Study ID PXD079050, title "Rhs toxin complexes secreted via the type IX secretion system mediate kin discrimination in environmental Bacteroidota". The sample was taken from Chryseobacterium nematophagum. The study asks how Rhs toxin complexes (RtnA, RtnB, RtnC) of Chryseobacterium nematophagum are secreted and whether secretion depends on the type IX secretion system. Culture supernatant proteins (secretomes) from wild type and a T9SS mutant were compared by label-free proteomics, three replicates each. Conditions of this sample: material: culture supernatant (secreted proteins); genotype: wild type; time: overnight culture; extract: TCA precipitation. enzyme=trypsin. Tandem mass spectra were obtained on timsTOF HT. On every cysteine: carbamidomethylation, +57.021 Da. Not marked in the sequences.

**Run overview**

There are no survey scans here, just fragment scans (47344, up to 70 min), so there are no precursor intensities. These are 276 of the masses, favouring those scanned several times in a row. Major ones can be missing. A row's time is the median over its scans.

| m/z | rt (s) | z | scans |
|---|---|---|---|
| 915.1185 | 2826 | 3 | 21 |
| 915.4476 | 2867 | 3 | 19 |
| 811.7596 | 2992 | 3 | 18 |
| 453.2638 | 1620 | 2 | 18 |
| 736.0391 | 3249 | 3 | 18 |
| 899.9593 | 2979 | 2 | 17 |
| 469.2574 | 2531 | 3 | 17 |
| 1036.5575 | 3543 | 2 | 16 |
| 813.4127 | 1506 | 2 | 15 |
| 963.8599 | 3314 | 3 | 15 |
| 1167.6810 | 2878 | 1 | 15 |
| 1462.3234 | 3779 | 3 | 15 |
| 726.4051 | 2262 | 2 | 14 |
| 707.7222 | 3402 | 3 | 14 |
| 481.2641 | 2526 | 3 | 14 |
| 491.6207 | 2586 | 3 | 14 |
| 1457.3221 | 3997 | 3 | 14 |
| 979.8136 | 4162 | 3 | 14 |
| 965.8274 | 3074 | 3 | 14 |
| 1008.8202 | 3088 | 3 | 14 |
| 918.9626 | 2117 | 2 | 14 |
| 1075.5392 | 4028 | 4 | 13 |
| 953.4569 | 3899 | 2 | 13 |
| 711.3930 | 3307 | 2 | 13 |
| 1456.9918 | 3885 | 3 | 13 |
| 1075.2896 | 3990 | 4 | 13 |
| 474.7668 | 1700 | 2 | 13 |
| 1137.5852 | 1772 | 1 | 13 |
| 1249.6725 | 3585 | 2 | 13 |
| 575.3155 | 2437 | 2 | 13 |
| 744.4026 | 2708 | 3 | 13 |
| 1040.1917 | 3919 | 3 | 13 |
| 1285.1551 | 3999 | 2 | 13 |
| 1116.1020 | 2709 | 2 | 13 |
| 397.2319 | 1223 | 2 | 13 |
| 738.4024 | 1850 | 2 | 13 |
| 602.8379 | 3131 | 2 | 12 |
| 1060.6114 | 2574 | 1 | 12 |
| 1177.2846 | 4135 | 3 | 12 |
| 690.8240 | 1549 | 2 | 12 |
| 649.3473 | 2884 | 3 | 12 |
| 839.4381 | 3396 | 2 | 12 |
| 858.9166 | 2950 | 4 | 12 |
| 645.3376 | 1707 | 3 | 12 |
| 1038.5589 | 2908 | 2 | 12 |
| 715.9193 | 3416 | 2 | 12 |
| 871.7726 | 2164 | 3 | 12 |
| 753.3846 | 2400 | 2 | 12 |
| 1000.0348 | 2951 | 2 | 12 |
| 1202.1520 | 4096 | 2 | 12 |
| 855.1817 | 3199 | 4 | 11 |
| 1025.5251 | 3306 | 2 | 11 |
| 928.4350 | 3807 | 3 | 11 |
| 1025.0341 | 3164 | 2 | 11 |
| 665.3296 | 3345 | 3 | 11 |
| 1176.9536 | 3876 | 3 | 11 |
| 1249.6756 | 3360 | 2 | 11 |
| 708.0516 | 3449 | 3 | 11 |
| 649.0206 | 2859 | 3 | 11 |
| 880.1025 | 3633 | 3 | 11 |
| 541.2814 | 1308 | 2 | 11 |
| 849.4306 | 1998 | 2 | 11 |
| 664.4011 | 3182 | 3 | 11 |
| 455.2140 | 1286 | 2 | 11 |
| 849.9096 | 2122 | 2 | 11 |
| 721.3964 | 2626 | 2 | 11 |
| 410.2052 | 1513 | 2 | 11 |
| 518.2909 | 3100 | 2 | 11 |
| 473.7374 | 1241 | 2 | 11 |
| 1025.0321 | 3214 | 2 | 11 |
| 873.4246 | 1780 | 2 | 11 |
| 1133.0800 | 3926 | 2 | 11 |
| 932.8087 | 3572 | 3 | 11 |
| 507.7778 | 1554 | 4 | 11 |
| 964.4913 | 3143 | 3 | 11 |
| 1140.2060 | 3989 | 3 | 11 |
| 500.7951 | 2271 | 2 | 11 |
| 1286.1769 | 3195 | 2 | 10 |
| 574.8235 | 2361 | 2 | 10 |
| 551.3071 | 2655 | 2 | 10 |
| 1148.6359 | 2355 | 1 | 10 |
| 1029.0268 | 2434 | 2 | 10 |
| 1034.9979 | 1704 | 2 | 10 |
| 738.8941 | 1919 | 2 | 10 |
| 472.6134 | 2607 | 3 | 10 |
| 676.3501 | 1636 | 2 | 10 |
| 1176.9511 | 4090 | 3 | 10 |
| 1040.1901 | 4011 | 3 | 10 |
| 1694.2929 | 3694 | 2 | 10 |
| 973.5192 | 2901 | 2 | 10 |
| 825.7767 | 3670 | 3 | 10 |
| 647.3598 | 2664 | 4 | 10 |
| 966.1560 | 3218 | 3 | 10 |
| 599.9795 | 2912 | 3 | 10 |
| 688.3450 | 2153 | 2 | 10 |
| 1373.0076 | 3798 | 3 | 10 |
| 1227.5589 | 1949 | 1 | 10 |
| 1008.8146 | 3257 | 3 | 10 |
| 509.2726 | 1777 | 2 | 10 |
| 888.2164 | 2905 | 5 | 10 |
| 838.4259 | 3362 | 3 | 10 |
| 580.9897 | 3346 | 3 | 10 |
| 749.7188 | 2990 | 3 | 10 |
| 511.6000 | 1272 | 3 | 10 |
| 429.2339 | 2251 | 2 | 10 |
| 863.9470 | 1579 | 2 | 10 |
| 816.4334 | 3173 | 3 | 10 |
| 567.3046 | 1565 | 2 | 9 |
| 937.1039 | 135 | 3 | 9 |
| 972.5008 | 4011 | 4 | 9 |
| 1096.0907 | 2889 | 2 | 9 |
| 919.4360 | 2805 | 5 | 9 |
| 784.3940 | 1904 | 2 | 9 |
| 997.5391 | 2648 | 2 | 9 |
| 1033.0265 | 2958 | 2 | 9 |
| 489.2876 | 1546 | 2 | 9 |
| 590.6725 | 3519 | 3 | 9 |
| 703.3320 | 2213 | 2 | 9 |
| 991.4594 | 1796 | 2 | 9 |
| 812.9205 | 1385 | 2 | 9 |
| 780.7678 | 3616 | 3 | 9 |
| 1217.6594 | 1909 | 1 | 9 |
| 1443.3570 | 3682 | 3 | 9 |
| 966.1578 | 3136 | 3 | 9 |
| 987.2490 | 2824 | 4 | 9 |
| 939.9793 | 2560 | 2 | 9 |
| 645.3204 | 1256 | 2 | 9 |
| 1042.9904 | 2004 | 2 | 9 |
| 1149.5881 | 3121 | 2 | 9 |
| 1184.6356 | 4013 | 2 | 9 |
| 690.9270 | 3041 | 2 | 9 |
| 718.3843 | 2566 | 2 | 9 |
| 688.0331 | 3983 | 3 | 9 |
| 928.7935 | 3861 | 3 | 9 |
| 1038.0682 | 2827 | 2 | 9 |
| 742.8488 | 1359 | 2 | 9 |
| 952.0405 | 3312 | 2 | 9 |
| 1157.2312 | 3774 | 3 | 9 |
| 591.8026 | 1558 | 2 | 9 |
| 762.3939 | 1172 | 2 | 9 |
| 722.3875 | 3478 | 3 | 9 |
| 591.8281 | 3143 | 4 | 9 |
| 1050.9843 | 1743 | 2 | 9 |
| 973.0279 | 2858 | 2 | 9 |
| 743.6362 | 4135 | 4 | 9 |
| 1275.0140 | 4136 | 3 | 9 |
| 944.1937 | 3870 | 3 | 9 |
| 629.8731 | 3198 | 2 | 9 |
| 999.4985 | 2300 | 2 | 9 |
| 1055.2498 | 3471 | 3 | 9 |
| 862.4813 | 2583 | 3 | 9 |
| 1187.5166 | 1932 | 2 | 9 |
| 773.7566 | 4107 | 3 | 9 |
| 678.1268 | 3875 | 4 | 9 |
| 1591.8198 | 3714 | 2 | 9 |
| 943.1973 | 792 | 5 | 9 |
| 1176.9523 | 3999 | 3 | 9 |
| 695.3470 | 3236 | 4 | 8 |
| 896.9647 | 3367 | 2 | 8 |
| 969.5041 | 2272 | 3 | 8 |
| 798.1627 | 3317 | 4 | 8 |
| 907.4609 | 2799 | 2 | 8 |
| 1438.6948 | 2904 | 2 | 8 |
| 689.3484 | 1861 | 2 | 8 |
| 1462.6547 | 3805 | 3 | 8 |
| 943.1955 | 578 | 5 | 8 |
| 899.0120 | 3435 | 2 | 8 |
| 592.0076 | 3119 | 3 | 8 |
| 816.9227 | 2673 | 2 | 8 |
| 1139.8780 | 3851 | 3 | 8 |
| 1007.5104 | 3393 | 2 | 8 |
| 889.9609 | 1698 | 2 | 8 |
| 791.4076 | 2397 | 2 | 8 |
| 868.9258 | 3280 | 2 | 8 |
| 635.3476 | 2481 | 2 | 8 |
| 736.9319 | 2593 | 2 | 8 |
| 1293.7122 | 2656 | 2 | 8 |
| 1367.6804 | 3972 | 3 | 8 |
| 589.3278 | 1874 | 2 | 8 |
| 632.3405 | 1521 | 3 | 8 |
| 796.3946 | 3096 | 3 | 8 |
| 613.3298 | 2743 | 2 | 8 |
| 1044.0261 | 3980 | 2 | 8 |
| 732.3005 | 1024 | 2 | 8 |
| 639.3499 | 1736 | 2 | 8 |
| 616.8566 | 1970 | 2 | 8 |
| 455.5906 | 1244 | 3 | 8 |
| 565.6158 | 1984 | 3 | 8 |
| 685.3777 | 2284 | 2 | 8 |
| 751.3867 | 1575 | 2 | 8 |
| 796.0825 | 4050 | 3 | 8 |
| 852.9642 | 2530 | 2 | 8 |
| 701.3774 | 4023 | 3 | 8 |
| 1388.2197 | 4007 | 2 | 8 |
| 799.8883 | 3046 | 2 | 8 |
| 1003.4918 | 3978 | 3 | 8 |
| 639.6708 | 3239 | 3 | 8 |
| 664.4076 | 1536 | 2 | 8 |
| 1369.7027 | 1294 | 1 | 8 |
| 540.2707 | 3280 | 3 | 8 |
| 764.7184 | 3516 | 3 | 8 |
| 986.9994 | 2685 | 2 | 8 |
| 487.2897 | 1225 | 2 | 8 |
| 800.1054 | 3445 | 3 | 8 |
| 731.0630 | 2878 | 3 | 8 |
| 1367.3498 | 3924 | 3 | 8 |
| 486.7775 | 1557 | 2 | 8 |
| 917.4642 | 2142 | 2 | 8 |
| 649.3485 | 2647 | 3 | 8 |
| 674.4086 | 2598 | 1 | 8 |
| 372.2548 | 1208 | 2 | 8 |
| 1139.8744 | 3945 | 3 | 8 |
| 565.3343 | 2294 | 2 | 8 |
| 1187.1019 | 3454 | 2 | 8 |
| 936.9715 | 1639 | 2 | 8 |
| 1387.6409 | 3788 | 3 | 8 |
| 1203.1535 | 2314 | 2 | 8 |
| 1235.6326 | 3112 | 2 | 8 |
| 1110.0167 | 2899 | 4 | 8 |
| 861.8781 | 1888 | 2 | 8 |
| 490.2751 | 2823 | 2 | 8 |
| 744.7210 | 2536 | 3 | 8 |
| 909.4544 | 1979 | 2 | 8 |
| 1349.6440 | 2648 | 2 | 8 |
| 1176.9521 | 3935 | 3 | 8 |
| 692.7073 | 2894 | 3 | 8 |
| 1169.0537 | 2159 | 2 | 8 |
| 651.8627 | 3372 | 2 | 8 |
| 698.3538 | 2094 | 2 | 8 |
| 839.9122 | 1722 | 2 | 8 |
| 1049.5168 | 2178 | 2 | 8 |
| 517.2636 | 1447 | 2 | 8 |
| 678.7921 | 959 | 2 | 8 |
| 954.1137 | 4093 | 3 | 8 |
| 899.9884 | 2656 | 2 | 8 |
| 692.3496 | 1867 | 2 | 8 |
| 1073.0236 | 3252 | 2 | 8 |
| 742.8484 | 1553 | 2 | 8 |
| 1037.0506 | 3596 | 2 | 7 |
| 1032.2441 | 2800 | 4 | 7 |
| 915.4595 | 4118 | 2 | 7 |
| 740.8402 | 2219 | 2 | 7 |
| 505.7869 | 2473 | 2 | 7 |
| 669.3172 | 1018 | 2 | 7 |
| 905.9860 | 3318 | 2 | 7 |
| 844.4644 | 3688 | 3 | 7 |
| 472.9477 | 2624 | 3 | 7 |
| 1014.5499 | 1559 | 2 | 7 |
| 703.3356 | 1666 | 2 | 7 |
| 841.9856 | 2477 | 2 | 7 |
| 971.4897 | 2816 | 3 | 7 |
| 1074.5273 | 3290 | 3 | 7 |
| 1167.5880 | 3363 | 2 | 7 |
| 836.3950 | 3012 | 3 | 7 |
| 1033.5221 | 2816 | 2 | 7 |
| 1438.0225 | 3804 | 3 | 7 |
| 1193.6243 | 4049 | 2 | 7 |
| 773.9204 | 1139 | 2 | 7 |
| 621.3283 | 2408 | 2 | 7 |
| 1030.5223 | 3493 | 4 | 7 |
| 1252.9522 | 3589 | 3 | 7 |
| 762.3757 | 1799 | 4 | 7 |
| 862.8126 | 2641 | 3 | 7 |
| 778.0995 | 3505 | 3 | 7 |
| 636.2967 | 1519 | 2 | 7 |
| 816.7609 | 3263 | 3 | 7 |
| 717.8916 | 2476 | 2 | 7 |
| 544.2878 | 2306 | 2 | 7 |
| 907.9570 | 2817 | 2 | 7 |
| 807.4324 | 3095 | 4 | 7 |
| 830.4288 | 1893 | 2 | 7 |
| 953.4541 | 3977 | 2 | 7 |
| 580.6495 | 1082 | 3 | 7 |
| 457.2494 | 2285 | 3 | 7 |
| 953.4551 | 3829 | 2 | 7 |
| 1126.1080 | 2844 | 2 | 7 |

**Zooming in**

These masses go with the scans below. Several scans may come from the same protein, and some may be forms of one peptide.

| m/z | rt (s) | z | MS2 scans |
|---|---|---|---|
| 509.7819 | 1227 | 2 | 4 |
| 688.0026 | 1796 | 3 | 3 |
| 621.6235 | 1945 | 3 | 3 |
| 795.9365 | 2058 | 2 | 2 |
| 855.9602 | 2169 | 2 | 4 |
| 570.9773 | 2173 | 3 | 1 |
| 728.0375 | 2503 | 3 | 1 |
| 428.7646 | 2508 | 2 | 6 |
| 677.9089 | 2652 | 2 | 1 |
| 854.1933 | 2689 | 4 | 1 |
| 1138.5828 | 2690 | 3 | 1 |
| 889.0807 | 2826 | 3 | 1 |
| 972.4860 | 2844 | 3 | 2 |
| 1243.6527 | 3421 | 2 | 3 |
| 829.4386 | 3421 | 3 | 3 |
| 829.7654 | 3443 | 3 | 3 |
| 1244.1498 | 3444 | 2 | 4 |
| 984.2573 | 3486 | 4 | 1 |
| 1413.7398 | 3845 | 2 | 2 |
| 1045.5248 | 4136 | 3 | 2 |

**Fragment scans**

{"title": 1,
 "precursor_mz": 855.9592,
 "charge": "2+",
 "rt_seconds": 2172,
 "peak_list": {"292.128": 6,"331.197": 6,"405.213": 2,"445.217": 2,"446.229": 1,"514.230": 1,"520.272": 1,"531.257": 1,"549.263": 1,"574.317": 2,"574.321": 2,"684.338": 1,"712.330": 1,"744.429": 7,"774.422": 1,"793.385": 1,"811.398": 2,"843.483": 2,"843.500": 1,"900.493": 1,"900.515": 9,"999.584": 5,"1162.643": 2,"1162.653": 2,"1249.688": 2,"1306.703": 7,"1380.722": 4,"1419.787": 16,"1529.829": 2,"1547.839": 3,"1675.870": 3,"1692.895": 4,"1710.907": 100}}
Match: YQLGSYVGVGIKDPSK (0.99)
From: T9SS C-terminal target domain-containing protein (D1632_17435, A0A3M7L7U5)
Ions assigned:
- b2, 292.128
- y3, 331.197
- b3, 405.213
- y4, 446.229
- b5-18, 531.257
- b5, 549.263
- y5, 574.321
- a6, 684.338
- b6, 712.330
- y7, 744.429
- y15^2+, 774.422
- b7-18, 793.385
- b7, 811.398
- y8, 843.500
- y9, 900.515
- y10, 999.584
- y11, 1162.643
- y12, 1249.688
- y13, 1306.703
- b13, 1380.722
- y14, 1419.787
- y15-18, 1529.829
- y15, 1547.839
- parent, 1710.907

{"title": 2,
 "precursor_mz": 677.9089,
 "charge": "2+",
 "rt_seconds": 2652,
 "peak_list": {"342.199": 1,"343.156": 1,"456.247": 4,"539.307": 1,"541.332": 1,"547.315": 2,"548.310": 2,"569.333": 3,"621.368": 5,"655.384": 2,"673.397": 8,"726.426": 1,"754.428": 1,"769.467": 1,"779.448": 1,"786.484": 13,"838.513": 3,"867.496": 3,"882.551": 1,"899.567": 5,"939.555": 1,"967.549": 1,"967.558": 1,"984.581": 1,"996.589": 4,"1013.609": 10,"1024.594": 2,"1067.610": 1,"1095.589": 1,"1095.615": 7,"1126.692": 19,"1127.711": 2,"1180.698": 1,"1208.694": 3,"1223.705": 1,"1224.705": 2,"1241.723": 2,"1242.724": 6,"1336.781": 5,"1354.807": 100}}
Match: LDLNLIREQLK (0.99)
From: T9SS C-terminal target domain-containing protein (D1632_17435, A0A3M7L7U5)
Ions assigned:
- b3, 342.199
- b4, 456.247
- b9-18^2+, 539.307
- a5, 541.332
- b9^2+, 548.310
- b5, 569.333
- y10^2+, 621.368
- y5-18, 655.384
- y5, 673.397
- y6-17, 769.467
- y6, 786.484
- b7, 838.513
- y7-17, 882.551
- y7, 899.567
- a8, 939.555
- b8, 967.558
- y8-17, 996.589
- y8, 1013.609
- b9, 1095.615
- y9, 1126.692
- a10, 1180.698
- b10, 1208.694
- y10-18, 1223.705
- y10-17, 1224.705
- y10, 1241.723
- parent, 1354.807

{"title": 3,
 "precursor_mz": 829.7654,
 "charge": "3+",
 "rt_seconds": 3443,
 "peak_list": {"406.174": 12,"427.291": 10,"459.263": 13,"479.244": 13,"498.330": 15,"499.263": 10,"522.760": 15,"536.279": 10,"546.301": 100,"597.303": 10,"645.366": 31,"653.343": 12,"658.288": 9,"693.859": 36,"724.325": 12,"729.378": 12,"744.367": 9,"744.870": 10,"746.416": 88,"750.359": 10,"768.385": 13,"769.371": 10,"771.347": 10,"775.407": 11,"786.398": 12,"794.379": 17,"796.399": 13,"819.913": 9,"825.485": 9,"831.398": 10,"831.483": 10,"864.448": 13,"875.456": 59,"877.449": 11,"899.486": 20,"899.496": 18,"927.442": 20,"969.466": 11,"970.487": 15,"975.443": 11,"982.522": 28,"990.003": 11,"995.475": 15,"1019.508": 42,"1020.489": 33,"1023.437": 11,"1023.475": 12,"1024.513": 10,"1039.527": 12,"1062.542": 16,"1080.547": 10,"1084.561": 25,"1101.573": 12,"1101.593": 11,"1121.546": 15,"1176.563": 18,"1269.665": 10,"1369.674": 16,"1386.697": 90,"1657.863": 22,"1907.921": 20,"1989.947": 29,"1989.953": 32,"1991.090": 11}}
Match: LSSVLN[Deamidated]GNLTTPLDWETVSNVAR (0.75); else LSSVLNGN[Deamidated]LTTPLDWETVSNVAR (0.15)
From: T9SS C-terminal target domain-containing protein (D1632_17435, A0A3M7L7U5)
Ions assigned for the leading candidate:
- y4, 459.263
- y9-17^2+, 522.760
- y5, 546.301
- y6, 645.366
- y12^2+, 693.859
- y7-17, 729.378
- y13^2+, 744.367
- y13^2+ iso1, 744.870
- y7, 746.416
- b8-18, 768.385
- b8-17, 769.371
- b8, 786.398
- y8, 875.456
- b9, 899.486
- b10-18, 982.522
- b11-17, 1084.561
- b11, 1101.573
- y10, 1176.563
- y12-17, 1369.674
- y12, 1386.697

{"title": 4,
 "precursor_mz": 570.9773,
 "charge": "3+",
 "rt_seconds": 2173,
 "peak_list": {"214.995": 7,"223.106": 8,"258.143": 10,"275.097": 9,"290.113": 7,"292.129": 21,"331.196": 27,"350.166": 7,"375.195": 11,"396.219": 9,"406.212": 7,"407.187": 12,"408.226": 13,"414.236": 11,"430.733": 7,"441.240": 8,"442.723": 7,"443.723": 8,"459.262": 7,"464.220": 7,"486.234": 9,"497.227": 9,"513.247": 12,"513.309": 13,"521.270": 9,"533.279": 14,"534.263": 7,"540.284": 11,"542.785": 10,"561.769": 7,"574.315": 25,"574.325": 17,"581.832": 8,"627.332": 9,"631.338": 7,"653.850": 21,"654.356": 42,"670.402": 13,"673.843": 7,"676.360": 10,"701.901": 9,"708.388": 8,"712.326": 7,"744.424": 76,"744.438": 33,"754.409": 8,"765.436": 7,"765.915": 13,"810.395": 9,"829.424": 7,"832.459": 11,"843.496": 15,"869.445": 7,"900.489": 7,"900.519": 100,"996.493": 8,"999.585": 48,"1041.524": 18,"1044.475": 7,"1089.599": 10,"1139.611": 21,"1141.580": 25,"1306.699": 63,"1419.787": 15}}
Same neutral mass as scan 1, in a different charge state and at about the same time. The peaks in common include that scan's y3, y5, y7, y8, y9, y10, y13 and y14.
Match: YQLGSYVGVGIKDPSK (0.99)
From: T9SS C-terminal target domain-containing protein (D1632_17435, A0A3M7L7U5)
Ions assigned:
- LGS internal, 258.143
- b2-17, 275.097
- b2, 292.129
- y3, 331.196
- GIKD internal, 414.236
- y5, 574.315
- y11^2+, 581.832
- y13^2+, 653.850
- b6, 712.326
- y7, 744.424
- y15-17^2+, 765.915
- y8, 843.496
- y9, 900.519
- y10, 999.585
- y13, 1306.699
- y14, 1419.787

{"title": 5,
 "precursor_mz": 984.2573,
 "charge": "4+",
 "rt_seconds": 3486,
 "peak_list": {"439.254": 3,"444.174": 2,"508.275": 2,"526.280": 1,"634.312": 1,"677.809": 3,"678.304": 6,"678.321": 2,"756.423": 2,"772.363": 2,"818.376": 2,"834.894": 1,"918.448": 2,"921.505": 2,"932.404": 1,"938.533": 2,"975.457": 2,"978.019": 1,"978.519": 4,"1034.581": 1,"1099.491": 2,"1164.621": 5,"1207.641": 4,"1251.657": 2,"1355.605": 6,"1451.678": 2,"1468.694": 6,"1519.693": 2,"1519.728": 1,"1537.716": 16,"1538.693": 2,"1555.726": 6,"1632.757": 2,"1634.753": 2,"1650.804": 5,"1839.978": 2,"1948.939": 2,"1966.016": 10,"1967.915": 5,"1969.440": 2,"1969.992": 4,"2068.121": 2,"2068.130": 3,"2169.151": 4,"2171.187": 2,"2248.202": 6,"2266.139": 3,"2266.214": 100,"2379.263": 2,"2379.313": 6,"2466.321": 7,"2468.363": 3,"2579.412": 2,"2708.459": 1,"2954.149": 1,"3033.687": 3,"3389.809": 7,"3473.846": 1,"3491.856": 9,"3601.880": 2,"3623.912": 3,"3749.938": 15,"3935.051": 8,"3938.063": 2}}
Match: NAEETGDNAKPVEISLPTLNGEVENFKVYSFPVVVK (0.90)
From: T9SS C-terminal target domain-containing protein (D1632_17435, A0A3M7L7U5)
Ions assigned:
- PVEI internal, 439.254
- b4, 444.174
- b13^2+, 678.304
- y8-17, 921.505
- y8, 938.533
- y17^2+, 978.019
- b13, 1355.605
- b14-17, 1451.678
- b14, 1468.694
- b15-18, 1537.716
- b15-17, 1538.693
- b15, 1555.726
- b16-18, 1650.804
- y18, 2068.121
- y19, 2169.151
- y20-18, 2248.202
- y20, 2266.214
- y21, 2379.313
- y22, 2466.321
- y23, 2579.412
- y24, 2708.459
- y31, 3389.809
- y32-17, 3473.846
- y33-18, 3601.880

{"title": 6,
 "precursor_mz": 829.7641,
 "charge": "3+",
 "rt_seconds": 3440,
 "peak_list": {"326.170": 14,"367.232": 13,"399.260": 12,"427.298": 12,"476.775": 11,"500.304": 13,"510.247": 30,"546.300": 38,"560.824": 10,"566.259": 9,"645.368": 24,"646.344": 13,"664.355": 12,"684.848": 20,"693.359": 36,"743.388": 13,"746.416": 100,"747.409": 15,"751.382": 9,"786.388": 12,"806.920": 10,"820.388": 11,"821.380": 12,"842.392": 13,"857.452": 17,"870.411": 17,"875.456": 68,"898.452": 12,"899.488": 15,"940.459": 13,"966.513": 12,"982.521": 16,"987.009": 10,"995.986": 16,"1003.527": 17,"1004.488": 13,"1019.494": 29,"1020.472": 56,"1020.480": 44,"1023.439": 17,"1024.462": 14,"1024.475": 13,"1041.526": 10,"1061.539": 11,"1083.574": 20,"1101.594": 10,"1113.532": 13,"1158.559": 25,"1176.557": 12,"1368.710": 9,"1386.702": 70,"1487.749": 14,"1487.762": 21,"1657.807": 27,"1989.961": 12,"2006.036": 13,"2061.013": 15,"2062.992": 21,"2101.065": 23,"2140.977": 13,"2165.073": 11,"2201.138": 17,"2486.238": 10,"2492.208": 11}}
Match: LSSVLN[Deamidated]GNLTTPLDWETVSNVAR (0.80); else LSSVLNGN[Deamidated]LTTPLDWETVSNVAR (0.15)
From: T9SS C-terminal target domain-containing protein (D1632_17435, A0A3M7L7U5)
Ions assigned for the leading candidate:
- PLD internal, 326.170
- b5, 500.304
- y5, 546.300
- y6, 645.368
- y12-18^2+, 684.848
- y7, 746.416
- b8, 786.388
- y8-18, 857.452
- y8, 875.456
- b9, 899.488
- b10-18, 982.521
- y9, 1061.539
- b11-18, 1083.574
- b11, 1101.594
- y10-18, 1158.559
- y10, 1176.557
- y12-18, 1368.710
- y12, 1386.702
- y13, 1487.749
- y19, 2101.065

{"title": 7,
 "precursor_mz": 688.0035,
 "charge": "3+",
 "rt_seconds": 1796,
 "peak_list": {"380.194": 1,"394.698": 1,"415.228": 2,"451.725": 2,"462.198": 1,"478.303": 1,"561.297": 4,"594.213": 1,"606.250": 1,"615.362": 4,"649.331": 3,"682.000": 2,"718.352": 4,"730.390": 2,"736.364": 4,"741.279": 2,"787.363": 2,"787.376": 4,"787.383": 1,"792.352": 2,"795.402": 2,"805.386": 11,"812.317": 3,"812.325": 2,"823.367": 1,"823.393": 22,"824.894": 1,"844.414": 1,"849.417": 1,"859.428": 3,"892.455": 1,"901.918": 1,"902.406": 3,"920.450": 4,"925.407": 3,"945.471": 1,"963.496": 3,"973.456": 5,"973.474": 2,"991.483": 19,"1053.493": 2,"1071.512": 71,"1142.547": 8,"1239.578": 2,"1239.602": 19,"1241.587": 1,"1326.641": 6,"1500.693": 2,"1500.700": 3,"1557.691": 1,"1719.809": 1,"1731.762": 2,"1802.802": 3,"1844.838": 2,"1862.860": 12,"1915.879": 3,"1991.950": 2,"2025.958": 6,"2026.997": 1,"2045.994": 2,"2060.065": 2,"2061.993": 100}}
Match: AKGSAFSSSPAPDEDHFAIK (0.99)
From: T9SS C-terminal target domain-containing protein (D1632_17435, A0A3M7L7U5)
Ions assigned:
- b5, 415.228
- b10-18^2+, 451.725
- y4, 478.303
- PDEDH internal, 594.213
- y5, 615.362
- b7, 649.331
- parent-18^3+, 682.000
- b8-18, 718.352
- y6, 730.390
- b8, 736.364
- a9, 795.402
- b9-18, 805.386
- b9, 823.393
- y7, 859.428
- a10, 892.455
- b10, 920.450
- a11, 963.496
- b11-18, 973.474
- b11, 991.483
- y9-18, 1053.493
- y9, 1071.512
- y10, 1142.547
- y11, 1239.602
- y12, 1326.641
- y14, 1500.693
- b17, 1731.762
- b18, 1802.802
- y18-18, 1844.838
- y18, 1862.860
- b19, 1915.879
- parent, 2061.993

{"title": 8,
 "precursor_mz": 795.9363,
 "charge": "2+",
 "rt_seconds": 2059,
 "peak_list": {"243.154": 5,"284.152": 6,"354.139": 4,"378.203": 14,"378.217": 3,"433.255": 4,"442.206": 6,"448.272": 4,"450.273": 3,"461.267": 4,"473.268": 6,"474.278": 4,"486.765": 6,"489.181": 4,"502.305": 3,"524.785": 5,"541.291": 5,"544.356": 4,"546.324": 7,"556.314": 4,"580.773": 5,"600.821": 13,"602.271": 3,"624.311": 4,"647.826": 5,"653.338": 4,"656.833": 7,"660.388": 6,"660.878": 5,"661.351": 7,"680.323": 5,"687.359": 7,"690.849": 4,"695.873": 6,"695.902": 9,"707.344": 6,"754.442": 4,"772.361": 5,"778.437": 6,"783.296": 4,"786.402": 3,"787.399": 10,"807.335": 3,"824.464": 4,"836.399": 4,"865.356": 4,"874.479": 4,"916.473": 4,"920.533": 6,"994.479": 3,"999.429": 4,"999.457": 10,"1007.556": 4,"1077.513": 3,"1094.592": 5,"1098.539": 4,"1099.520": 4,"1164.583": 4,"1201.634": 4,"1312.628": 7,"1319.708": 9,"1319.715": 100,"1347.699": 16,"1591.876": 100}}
Match: SLAPQSSPIRYFPK (0.90)
From: T9SS C-terminal target domain-containing protein (D1632_17435, A0A3M7L7U5)
Ions assigned:
- b11^2+, 600.821
- y12-17^2+, 687.359
- y12^2+, 695.873
- y7, 920.533
- y8, 1007.556
- y9, 1094.592
- y11, 1319.708
- b12, 1347.699

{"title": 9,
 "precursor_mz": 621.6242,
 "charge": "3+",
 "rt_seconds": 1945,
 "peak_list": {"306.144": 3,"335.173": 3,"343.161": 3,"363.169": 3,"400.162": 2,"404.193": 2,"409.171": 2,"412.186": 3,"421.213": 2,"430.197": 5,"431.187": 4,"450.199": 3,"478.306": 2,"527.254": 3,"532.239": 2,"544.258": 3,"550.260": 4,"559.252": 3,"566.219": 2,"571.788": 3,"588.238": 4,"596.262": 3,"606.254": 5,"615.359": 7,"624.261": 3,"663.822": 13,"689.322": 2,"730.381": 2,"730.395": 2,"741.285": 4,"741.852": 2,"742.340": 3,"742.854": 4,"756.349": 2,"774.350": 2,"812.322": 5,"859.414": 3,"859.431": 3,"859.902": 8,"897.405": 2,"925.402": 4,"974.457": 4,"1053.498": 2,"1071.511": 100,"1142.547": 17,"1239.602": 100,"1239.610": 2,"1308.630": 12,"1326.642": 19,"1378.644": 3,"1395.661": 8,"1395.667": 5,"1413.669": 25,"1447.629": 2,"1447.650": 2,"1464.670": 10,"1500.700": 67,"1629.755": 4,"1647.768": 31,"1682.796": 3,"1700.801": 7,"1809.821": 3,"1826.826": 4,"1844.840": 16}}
Relative to scan 7, the neutral mass is about 199.14 Da lighter. Shared peaks include scan 7's y5, y6, y7, y9, y10, y11, y12 and y14. Moved by the same mass: that scan's b7 to 450.199 (b5 here), b9 to 624.261 (b7 here).
Match: GSAFSSSPAPDEDHFAIK (0.99)
From: T9SS C-terminal target domain-containing protein (D1632_17435, A0A3M7L7U5)
Ions assigned:
- SAF internal, 306.144
- a4, 335.173
- SSPA internal, 343.161
- b4, 363.169
- DHF internal, 400.162
- FSSS internal, 409.171
- y7-18^2+, 421.213
- b5, 450.199
- y4, 478.306
- y9-18^2+, 527.254
- b7-18, 606.254
- y5, 615.359
- b7, 624.261
- y12^2+, 663.822
- y6, 730.395
- PDEDHF internal, 741.285
- y14-18^2+, 741.852
- y14-17^2+, 742.340
- b9-18, 774.350
- y7, 859.431
- y16^2+, 859.902
- y8, 974.457
- y9-18, 1053.498
- y9, 1071.511
- y10, 1142.547
- y11, 1239.602
- y12-18, 1308.630
- y12, 1326.642
- y13-18, 1395.661
- y13, 1413.669
- y14, 1500.700
- y15-18, 1629.755
- y15, 1647.768
- y16-18, 1700.801

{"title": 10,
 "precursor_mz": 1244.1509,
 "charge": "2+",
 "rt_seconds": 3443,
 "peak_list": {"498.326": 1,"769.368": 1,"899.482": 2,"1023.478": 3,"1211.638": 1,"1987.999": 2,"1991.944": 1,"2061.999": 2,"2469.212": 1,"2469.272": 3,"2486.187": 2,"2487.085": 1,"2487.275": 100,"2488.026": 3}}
Match: LSSVLN[Deamidated]GNLTTPLDWETVSNVAR (0.50); else LSSVLNGN[Deamidated]LTTPLDWETVSNVAR (0.05)
From: T9SS C-terminal target domain-containing protein (D1632_17435, A0A3M7L7U5), if the peptide is right
Ions assigned for the leading candidate:
- b8-17, 769.368
- b9, 899.482
- y18, 1987.999
- parent, 2487.275

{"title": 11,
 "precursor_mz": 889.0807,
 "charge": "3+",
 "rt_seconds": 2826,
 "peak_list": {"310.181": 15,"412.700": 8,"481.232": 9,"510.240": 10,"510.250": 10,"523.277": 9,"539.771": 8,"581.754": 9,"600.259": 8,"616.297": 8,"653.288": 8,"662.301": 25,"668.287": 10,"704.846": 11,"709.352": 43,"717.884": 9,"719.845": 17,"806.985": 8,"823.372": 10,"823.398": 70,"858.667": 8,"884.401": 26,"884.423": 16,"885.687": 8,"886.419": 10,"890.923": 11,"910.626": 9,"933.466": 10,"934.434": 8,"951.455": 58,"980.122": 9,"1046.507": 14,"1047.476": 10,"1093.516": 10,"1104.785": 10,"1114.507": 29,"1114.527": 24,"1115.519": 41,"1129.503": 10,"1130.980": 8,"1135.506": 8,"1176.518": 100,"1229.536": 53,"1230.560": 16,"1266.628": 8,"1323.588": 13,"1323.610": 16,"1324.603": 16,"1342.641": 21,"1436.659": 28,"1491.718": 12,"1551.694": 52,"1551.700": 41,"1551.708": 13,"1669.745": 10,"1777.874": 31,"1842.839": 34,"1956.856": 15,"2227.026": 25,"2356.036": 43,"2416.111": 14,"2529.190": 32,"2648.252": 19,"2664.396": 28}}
Match: SMMIHNGIYEFIDYQNGENVYK (0.99)
From: T9SS C-terminal target domain-containing protein (D1632_17435, A0A3M7L7U5)
Ions assigned:
- y2, 310.181
- y4, 523.277
- b5, 600.259
- b11-18^2+, 653.288
- b11^2+, 662.301
- y6, 709.352
- y7, 823.398
- b8, 884.401
- y8-17, 934.434
- y8, 951.455
- b9, 1047.476
- y18-17^2+, 1093.516
- y9, 1114.507
- b10, 1176.518
- y10, 1229.536
- b11, 1323.588
- y11-18, 1324.603
- y11, 1342.641
- b12, 1436.659
- b13, 1551.700
- b15, 1842.839
- b16, 1956.856
- b20, 2356.036

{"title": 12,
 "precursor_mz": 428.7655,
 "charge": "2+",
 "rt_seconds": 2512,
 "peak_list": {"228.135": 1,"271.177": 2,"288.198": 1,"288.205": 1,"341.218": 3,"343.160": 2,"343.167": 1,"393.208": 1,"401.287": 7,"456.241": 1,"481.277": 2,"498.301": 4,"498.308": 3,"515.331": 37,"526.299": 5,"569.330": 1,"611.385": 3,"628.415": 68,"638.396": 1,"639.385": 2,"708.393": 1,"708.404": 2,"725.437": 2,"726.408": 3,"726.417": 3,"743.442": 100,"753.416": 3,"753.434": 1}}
Against scan 2, this peptide measures about 498.29 Da lighter. Shared peaks include scan 2's b4 and b5. Shifted by that mass: that scan's y6 to 288.205 (y2 here), y7 to 401.287 (y3 here), y8 to 515.331 (y4 here), y9 to 628.415 (y5 here), y10 to 743.442 (y6 here).
Match: LDLNLIR (0.99)
From: T9SS C-terminal target domain-containing protein (D1632_17435, A0A3M7L7U5)
Ions assigned:
- LN internal, 228.135
- y2-17, 271.177
- y2, 288.205
- LNL internal, 341.218
- DLN internal, 343.160
- y3, 401.287
- b4, 456.241
- y4-17, 498.301
- y4, 515.331
- b5, 569.330
- y5-17, 611.385
- y5, 628.415
- y6-18, 725.437
- y6-17, 726.417
- y6, 743.442

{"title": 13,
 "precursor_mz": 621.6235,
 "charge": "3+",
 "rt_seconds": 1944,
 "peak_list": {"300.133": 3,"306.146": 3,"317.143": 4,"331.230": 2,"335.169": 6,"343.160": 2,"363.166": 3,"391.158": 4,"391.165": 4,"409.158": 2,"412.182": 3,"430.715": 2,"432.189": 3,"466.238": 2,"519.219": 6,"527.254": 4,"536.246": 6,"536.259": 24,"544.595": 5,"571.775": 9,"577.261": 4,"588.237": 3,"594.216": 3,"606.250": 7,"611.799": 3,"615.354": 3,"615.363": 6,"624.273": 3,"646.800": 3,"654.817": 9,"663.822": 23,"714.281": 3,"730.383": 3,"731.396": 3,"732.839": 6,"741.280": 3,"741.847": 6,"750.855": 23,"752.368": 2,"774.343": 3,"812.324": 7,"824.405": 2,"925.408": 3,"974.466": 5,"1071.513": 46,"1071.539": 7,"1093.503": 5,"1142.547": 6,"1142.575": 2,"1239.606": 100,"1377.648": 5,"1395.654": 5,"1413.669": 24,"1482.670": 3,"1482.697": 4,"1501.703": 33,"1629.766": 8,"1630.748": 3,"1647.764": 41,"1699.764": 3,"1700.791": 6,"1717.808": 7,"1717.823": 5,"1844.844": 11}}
The same precursor as scan 9 and at about the same time. Shared peaks include that scan's y6, y8, y9, y10, y11, y12^2+, y13 and y15.
Match: GSAFSSSPAPDEDHFAIK (0.99)
From: T9SS C-terminal target domain-containing protein (D1632_17435, A0A3M7L7U5)
Ions assigned:
- SAF internal, 306.146
- y3, 331.230
- a4, 335.169
- SSPA internal, 343.160
- b4, 363.166
- b5-18, 432.189
- b6-18, 519.219
- y9-18^2+, 527.254
- y9^2+, 536.259
- y10^2+, 571.775
- PDEDH internal, 594.216
- b7-18, 606.250
- y11-17^2+, 611.799
- y5, 615.363
- b7, 624.273
- y12-18^2+, 654.817
- y12^2+, 663.822
- y6, 730.383
- PDEDHF internal, 741.280
- y14-18^2+, 741.847
- y14^2+, 750.855
- b9-18, 774.343
- y8, 974.466
- y9, 1071.513
- y10, 1142.547
- y11, 1239.606
- y13-18, 1395.654
- y13, 1413.669
- y14-18, 1482.697
- y15-18, 1629.766
- y15-17, 1630.748
- y15, 1647.764
- y16-18, 1700.791

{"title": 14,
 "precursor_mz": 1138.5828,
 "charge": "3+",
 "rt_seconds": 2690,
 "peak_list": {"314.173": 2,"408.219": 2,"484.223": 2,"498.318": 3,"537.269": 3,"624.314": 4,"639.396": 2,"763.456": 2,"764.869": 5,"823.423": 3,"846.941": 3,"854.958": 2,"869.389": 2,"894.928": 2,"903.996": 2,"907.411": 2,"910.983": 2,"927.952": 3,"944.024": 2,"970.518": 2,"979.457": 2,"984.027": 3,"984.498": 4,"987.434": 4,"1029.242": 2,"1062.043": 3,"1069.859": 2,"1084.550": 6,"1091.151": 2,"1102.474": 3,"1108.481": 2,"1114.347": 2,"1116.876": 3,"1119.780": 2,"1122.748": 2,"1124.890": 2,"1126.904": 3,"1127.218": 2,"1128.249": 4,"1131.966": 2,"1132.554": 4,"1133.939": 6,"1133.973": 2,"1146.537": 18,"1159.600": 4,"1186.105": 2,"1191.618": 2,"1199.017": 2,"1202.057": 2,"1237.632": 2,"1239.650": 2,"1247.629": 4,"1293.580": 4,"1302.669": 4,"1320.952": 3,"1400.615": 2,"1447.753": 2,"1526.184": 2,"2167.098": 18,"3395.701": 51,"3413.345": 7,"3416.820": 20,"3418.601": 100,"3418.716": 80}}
Match: EQLKNAEETGDNAKPVEISLPTLNGEVENFK (0.90)
From: T9SS C-terminal target domain-containing protein (D1632_17435, A0A3M7L7U5)
Ions assigned:
- y3, 408.219
- y4, 537.269
- y11^2+, 624.314
- b14^2+, 764.869
- b21^2+, 1132.554
- y22^2+, 1186.105
- b23^2+, 1239.650
- y11, 1247.629
- b13, 1400.615
- y13, 1447.753
- b20, 2167.098

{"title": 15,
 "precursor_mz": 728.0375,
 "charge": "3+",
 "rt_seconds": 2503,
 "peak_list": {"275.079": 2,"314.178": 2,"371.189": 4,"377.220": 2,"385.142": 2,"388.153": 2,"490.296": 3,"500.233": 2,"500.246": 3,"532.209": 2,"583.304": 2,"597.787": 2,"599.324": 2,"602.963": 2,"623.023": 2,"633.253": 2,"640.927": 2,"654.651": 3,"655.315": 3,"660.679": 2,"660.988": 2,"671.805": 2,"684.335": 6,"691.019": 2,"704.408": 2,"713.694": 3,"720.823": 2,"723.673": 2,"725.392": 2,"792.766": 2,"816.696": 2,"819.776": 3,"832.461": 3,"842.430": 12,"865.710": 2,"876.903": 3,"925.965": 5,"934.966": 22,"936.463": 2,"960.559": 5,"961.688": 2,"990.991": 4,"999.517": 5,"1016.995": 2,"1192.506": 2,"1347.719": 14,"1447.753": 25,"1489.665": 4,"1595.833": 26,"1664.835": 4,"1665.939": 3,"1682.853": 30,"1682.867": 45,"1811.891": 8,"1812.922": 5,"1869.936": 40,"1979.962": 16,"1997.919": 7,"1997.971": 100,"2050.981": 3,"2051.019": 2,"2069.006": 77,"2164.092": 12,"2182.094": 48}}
Match: IAEGESFTCNIKENVLMVK (0.99)
From: T9SS C-terminal target domain-containing protein (D1632_17435, A0A3M7L7U5)
Ions assigned:
- CN internal, 275.079
- b4, 371.189
- y3, 377.220
- y4, 490.296
- b5, 500.233
- y7, 832.461
- y16-18^2+, 925.965
- y16^2+, 934.966
- y8, 960.559
- y17-17^2+, 990.991
- y11, 1347.719
- y13, 1595.833
- y14-18, 1664.835
- y14, 1682.867
- y15, 1811.891
- y17-18, 1979.962
- y17, 1997.971
- y18-18, 2050.981
- y18, 2069.006
- parent, 2182.094

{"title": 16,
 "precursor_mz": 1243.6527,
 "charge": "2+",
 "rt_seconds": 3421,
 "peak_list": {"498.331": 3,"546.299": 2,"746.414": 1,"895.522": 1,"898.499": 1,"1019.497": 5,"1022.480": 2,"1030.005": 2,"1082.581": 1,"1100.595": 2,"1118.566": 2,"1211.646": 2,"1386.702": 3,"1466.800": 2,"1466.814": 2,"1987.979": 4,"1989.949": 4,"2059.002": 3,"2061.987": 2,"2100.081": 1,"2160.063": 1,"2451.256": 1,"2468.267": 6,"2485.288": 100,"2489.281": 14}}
Match: LSSVLNGNLTTPLDWETVSNVAR (0.60)
From: T9SS C-terminal target domain-containing protein (D1632_17435, A0A3M7L7U5), if the peptide is right
Ions assigned:
- y5, 546.299
- y7, 746.414
- b9, 898.499
- b11-18, 1082.581
- b11, 1100.595
- y12, 1386.702
- y19, 2100.081
Another precursor seems to contribute: TLIVAPQTAGCVGVVPM[Oxidation]QCLQVK, charge 2, m/z 1243.15; its peaks: b5 498.331, b9 895.522, y8 1019.497, y9 1118.566, b12 1211.646, b15 1466.800, y18 1987.979, y19 2059.002

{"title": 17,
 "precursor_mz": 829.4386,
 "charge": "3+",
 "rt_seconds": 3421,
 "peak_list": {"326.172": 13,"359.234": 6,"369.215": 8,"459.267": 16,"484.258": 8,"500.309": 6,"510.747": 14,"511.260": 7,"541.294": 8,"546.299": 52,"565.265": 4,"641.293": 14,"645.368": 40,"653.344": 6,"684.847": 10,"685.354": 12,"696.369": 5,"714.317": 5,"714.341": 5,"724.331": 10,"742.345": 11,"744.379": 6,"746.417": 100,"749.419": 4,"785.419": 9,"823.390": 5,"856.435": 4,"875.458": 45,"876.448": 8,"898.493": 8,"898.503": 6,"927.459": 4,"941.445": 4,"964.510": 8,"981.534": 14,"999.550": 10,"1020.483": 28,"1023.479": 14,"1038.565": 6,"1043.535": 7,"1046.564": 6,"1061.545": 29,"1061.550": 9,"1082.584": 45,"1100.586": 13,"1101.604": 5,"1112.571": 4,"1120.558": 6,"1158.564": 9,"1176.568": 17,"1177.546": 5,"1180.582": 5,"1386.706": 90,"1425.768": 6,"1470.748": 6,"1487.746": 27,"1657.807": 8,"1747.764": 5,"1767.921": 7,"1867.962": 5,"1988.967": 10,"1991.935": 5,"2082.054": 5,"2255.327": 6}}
Match: LSSVLNGNLTTPLDWETVSNVAR (0.99)
From: T9SS C-terminal target domain-containing protein (D1632_17435, A0A3M7L7U5)
Ions assigned:
- PLD internal, 326.172
- b4-18, 369.215
- y4, 459.267
- b5, 500.309
- y5, 546.299
- PLDWE internal, 641.293
- y6, 645.368
- y12-18^2+, 684.847
- y12-18^2+ iso1, 685.354
- PLDWET internal, 742.345
- y13^2+, 744.379
- y7, 746.417
- b8, 785.419
- y8, 875.458
- b9, 898.503
- b10-18, 981.534
- b10, 999.550
- y9-18, 1043.535
- y9, 1061.545
- b11-18, 1082.584
- b11, 1100.586
- y10-18, 1158.564
- y10, 1176.568
- y12, 1386.706
- b14, 1425.768
- y13-17, 1470.748
- y13, 1487.746
- y19-18, 2082.054

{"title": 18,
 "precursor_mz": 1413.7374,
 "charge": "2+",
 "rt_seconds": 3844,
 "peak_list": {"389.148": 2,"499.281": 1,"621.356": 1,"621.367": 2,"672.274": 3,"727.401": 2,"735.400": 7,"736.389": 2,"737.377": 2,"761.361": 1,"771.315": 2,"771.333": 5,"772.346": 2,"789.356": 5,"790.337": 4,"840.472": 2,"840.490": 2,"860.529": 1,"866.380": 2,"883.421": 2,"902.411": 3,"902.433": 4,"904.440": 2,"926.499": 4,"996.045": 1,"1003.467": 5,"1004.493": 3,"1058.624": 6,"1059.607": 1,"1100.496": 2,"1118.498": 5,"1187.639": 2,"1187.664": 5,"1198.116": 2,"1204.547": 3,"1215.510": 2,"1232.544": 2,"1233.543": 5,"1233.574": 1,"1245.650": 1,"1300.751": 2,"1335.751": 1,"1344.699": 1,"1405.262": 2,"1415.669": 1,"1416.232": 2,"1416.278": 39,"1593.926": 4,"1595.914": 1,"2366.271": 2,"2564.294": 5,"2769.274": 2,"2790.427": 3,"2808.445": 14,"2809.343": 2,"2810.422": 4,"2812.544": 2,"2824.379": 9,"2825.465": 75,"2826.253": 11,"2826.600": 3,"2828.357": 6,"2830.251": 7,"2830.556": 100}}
Match: DCLAETVITN[Deamidated]NPPVIEPLINYTIPK at M+1 (0.90)
From: T9SS C-terminal target domain-containing protein (D1632_17435, A0A3M7L7U5)
Ions assigned:
- b3, 389.148
- y5, 621.356
- b6-18, 672.274
- y6, 735.400
- b7-18, 771.333
- b7, 789.356
- b8, 902.433
- b9, 1003.467
- y9, 1058.624
- y19-18^2+, 1059.607
- b10-18, 1100.496
- b10, 1118.498
- y10, 1187.664
- a11, 1204.547
- b11-17, 1215.510
- b11, 1232.544
- b11 iso1, 1233.543
- y11, 1300.751
- y14, 1593.926
- y21, 2366.271
- b23-18, 2564.294
- parent, 2825.465

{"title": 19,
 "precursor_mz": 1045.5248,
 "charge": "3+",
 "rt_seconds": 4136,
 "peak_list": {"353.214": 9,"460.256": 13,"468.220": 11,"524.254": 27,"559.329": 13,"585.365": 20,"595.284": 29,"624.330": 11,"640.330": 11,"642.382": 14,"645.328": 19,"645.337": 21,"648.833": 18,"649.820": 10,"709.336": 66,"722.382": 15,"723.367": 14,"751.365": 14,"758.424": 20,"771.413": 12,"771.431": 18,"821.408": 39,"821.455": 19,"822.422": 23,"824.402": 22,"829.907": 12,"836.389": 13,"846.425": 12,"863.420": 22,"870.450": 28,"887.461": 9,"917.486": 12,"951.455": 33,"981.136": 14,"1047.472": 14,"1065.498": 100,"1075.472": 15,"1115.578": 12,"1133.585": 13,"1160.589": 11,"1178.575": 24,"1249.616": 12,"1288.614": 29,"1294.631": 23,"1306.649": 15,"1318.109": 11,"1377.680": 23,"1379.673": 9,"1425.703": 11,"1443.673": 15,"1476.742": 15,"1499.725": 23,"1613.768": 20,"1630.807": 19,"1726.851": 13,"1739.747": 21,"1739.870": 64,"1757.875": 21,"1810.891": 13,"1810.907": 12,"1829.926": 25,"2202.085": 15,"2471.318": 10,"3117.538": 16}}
Match: LALSVTGEYAQYFGGTVAGALNEINATM[Oxidation]TR (0.99)
From: T9SS C-terminal target domain-containing protein (D1632_17435, A0A3M7L7U5)
Ions assigned:
- y4, 524.254
- b6, 585.365
- y5, 595.284
- b7, 642.382
- y6-64, 645.328
- y6, 709.336
- b8, 771.431
- y7, 822.422
- y17^2+, 846.425
- y8-64, 887.461
- y8, 951.455
- y9-18, 1047.472
- y9, 1065.498
- b11-18, 1115.578
- b11, 1133.585
- y10-18, 1160.589
- y10, 1178.575
- y11, 1249.616
- y12-18, 1288.614
- y12, 1306.649
- y13, 1377.680
- b13-18, 1425.703
- y14, 1476.742
- b17-18, 1739.870
- b17, 1757.875
- b18-18, 1810.907

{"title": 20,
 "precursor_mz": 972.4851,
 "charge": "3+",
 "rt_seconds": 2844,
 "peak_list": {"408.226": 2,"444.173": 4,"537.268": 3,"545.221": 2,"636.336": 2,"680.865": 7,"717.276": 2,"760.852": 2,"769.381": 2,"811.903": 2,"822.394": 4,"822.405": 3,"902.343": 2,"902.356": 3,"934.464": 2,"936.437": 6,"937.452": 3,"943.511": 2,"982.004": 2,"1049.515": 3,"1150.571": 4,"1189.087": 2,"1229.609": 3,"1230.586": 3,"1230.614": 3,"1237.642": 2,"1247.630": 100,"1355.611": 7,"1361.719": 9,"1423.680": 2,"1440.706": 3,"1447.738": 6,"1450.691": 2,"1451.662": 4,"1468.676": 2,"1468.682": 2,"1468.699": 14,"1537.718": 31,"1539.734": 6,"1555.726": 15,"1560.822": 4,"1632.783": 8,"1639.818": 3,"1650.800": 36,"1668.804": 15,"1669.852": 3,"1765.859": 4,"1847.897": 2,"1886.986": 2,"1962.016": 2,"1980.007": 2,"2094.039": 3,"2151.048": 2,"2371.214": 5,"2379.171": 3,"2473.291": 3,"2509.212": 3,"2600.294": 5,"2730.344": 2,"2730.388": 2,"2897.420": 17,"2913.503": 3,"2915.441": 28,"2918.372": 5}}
Relative to scan 14, this peptide measures about 498.29 Da lighter. Shared peaks include that scan's y3, y4, y11 and y13. Shifted by that mass: that scan's b13 to 902.343 (b9 here), b20 to 1668.804 (b16 here).
Match: NAEETGDNAKPVEISLPTLNGEVENFK (0.99)
From: T9SS C-terminal target domain-containing protein (D1632_17435, A0A3M7L7U5)
Ions assigned:
- y3, 408.226
- b4, 444.173
- y4, 537.268
- b5, 545.221
- y5, 636.336
- y12^2+, 680.865
- b7, 717.276
- y7, 822.394
- b9, 902.343
- y26^3+, 934.464
- y8, 936.437
- y17^2+, 943.511
- b19-17^2+, 982.004
- y9, 1049.515
- y10, 1150.571
- y11-18, 1229.609
- y11-17, 1230.614
- y11, 1247.630
- b13, 1355.611
- a14, 1440.706
- y13, 1447.738
- b14-18, 1450.691
- b14-17, 1451.662
- b14, 1468.699
- b15-18, 1537.718
- b15, 1555.726
- y14, 1560.822
- b16-18, 1650.800
- b16, 1668.804
- b17, 1765.859
- b19-18, 1962.016
- b19, 1980.007
- b20, 2094.039
- b21, 2151.048
- y22, 2371.214
- b23, 2379.171
- y25, 2730.344
- parent, 2915.441

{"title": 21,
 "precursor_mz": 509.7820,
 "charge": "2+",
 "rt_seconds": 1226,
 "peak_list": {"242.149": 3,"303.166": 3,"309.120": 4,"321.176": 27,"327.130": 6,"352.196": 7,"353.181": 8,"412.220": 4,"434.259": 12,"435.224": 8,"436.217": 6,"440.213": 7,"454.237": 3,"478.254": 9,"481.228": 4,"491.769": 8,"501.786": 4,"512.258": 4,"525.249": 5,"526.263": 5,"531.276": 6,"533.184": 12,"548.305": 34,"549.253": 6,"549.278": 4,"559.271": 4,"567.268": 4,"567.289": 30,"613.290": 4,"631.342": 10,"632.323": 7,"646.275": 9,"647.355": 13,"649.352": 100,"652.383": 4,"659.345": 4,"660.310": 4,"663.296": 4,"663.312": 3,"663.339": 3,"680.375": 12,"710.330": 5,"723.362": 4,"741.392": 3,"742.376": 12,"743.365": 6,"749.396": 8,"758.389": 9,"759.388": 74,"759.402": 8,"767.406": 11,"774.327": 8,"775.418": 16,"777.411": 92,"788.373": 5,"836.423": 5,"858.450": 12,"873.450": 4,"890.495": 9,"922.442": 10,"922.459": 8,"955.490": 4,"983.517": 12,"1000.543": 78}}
Match: QIQTNLSSK (0.99)
From: T9SS C-terminal target domain-containing protein (D1632_17435, A0A3M7L7U5)
Ions assigned:
- b2, 242.149
- y3-18, 303.166
- y3, 321.176
- b3-18, 352.196
- b3-17, 353.181
- y4, 434.259
- y5-17, 531.276
- y5, 548.305
- b5-18, 567.289
- y6-18, 631.342
- y6-17, 632.323
- y6, 649.352
- b6-18, 680.375
- y7-18, 759.402
- b7-18, 767.406
- y7, 777.411
- y8, 890.495

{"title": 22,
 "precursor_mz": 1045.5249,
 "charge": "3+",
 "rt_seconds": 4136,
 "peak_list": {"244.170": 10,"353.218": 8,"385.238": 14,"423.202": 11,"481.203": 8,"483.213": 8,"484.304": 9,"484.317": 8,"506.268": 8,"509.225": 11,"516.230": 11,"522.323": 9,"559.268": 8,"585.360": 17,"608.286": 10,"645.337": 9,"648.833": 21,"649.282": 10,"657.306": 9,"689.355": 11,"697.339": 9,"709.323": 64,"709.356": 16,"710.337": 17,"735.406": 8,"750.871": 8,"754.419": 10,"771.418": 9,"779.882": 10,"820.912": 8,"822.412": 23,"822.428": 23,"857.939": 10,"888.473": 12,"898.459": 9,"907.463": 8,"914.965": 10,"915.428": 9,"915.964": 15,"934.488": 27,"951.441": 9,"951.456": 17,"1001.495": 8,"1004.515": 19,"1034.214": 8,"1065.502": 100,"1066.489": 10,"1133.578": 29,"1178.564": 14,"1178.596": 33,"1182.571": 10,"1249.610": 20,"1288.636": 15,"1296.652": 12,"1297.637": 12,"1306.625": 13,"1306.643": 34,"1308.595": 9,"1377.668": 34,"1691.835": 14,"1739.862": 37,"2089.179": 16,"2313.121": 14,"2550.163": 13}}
The same precursor as scan 19 and at about the same time. Recurring here: that scan's y6, y7, y8, y9, y10, y11, y12 and y13.
Match: LALSVTGEYAQYFGGTVAGALNEINATM[Oxidation]TR (0.99)
From: T9SS C-terminal target domain-containing protein (D1632_17435, A0A3M7L7U5)
Ions assigned:
- b4, 385.238
- y3, 423.202
- b5, 484.317
- b6, 585.360
- y13^2+, 689.355
- y6, 709.323
- b8, 771.418
- y7, 822.412
- b9, 934.488
- y8, 951.456
- y19^2+, 1001.495
- y9, 1065.502
- b11, 1133.578
- y10, 1178.596
- y22^2+, 1182.571
- y11, 1249.610
- y12-18, 1288.636
- b12, 1296.652
- y12, 1306.643
- y13, 1377.668
- y17, 1691.835
- b17-18, 1739.862
- b23, 2313.121
- y24, 2550.163

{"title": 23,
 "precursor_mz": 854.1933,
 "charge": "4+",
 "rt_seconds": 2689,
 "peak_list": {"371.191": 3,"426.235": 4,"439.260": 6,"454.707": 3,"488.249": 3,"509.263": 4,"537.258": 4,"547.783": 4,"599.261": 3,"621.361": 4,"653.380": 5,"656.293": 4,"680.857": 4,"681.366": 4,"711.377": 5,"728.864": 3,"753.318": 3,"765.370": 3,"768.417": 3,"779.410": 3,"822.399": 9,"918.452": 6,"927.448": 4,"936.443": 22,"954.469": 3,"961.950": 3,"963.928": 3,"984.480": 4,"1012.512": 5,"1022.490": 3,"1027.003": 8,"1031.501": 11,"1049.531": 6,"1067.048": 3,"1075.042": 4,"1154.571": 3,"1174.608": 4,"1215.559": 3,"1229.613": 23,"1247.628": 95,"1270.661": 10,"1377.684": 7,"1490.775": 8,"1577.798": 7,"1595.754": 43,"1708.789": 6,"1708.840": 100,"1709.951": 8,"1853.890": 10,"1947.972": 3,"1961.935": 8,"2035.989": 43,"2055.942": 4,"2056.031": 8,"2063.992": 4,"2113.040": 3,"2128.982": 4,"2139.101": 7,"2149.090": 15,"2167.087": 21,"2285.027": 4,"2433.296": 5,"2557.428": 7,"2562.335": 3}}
Against scan 20, this peptide measures about 498.31 Da heavier. Recurring here: that scan's y7, y8, y9, y11 and y12^2+. Moved by the same mass: that scan's b7 to 1215.559 (b11 here), b13 to 1853.890 (b17 here), b16 to 2167.087 (b20 here).
Match: EQLKNAEETGDNAKPVEISLPTLNGEVENFK (0.90)
From: T9SS C-terminal target domain-containing protein (D1632_17435, A0A3M7L7U5)
Ions assigned:
- b3, 371.191
- PTLN internal, 426.235
- b12-18^2+, 656.293
- y12^2+, 680.857
- y6, 765.370
- y7, 822.399
- b17-18^2+, 918.452
- b17^2+, 927.448
- y8, 936.443
- y9, 1049.531
- b20-18^2+, 1075.042
- b11, 1215.559
- y11-18, 1229.613
- y11, 1247.628
- b17, 1853.890
- b19-18, 2035.989
- a20, 2139.101
- b20-18, 2149.090
- b20, 2167.087

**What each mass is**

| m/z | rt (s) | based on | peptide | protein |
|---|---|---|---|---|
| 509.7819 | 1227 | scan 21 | QIQTNLSSK | T9SS C-terminal target domain-containing protein (A0A3M7L7U5) |
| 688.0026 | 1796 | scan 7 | AKGSAFSSSPAPDEDHFAIK | T9SS C-terminal target domain-containing protein (A0A3M7L7U5) |
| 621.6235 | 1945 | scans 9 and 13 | GSAFSSSPAPDEDHFAIK | T9SS C-terminal target domain-containing protein (A0A3M7L7U5) |
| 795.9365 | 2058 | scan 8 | SLAPQSSPIRYFPK | T9SS C-terminal target domain-containing protein (A0A3M7L7U5) |
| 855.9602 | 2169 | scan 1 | YQLGSYVGVGIKDPSK | T9SS C-terminal target domain-containing protein (A0A3M7L7U5) |
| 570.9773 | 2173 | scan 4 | YQLGSYVGVGIKDPSK | T9SS C-terminal target domain-containing protein (A0A3M7L7U5) |
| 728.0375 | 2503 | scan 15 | IAEGESFTCNIKENVLMVK | T9SS C-terminal target domain-containing protein (A0A3M7L7U5) |
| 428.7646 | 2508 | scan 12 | LDLNLIR | T9SS C-terminal target domain-containing protein (A0A3M7L7U5) |
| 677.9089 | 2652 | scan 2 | LDLNLIREQLK | T9SS C-terminal target domain-containing protein (A0A3M7L7U5) |
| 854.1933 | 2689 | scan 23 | EQLKNAEETGDNAKPVEISLPTLNGEVENFK | T9SS C-terminal target domain-containing protein (A0A3M7L7U5) |
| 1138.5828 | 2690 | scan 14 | EQLKNAEETGDNAKPVEISLPTLNGEVENFK | T9SS C-terminal target domain-containing protein (A0A3M7L7U5) |
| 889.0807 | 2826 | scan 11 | SMMIHNGIYEFIDYQNGENVYK | T9SS C-terminal target domain-containing protein (A0A3M7L7U5) |
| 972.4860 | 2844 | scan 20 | NAEETGDNAKPVEISLPTLNGEVENFK | T9SS C-terminal target domain-containing protein (A0A3M7L7U5) |
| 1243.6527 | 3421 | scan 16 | LSSVLNGNLTTPLDWETVSNVAR (uncertain) | T9SS C-terminal target domain-containing protein (A0A3M7L7U5), if the peptide is right |
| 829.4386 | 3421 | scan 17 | LSSVLNGNLTTPLDWETVSNVAR | T9SS C-terminal target domain-containing protein (A0A3M7L7U5) |
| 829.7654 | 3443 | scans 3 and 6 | LSSVLN[Deamidated]GNLTTPLDWETVSNVAR (site uncertain) | T9SS C-terminal target domain-containing protein (A0A3M7L7U5) |
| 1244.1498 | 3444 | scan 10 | LSSVLN[Deamidated]GNLTTPLDWETVSNVAR (uncertain) | T9SS C-terminal target domain-containing protein (A0A3M7L7U5), if the peptide is right |
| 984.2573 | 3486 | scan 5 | NAEETGDNAKPVEISLPTLNGEVENFKVYSFPVVVK | T9SS C-terminal target domain-containing protein (A0A3M7L7U5) |
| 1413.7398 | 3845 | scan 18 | DCLAETVITN[Deamidated]NPPVIEPLINYTIPK at M+1 | T9SS C-terminal target domain-containing protein (A0A3M7L7U5) |
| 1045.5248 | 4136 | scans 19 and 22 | LALSVTGEYAQYFGGTVAGALNEINATM[Oxidation]TR | T9SS C-terminal target domain-containing protein (A0A3M7L7U5) |

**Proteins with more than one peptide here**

- Scans 1, 2, 3, 4, 5, 6, 7, 8, 9, 11, 12, 13, 14, 15, 17, 18, 19, 20, 21, 22 and 23: 15 peptides of T9SS C-terminal target domain-containing protein (D1632_17435, A0A3M7L7U5). These scans cover residues 39-85, 91-106, 119-140, 147-165, 197-226, 316-335, 396-429 and 476-512 of its 965 residues. Scans 10 and 16 may belong here too.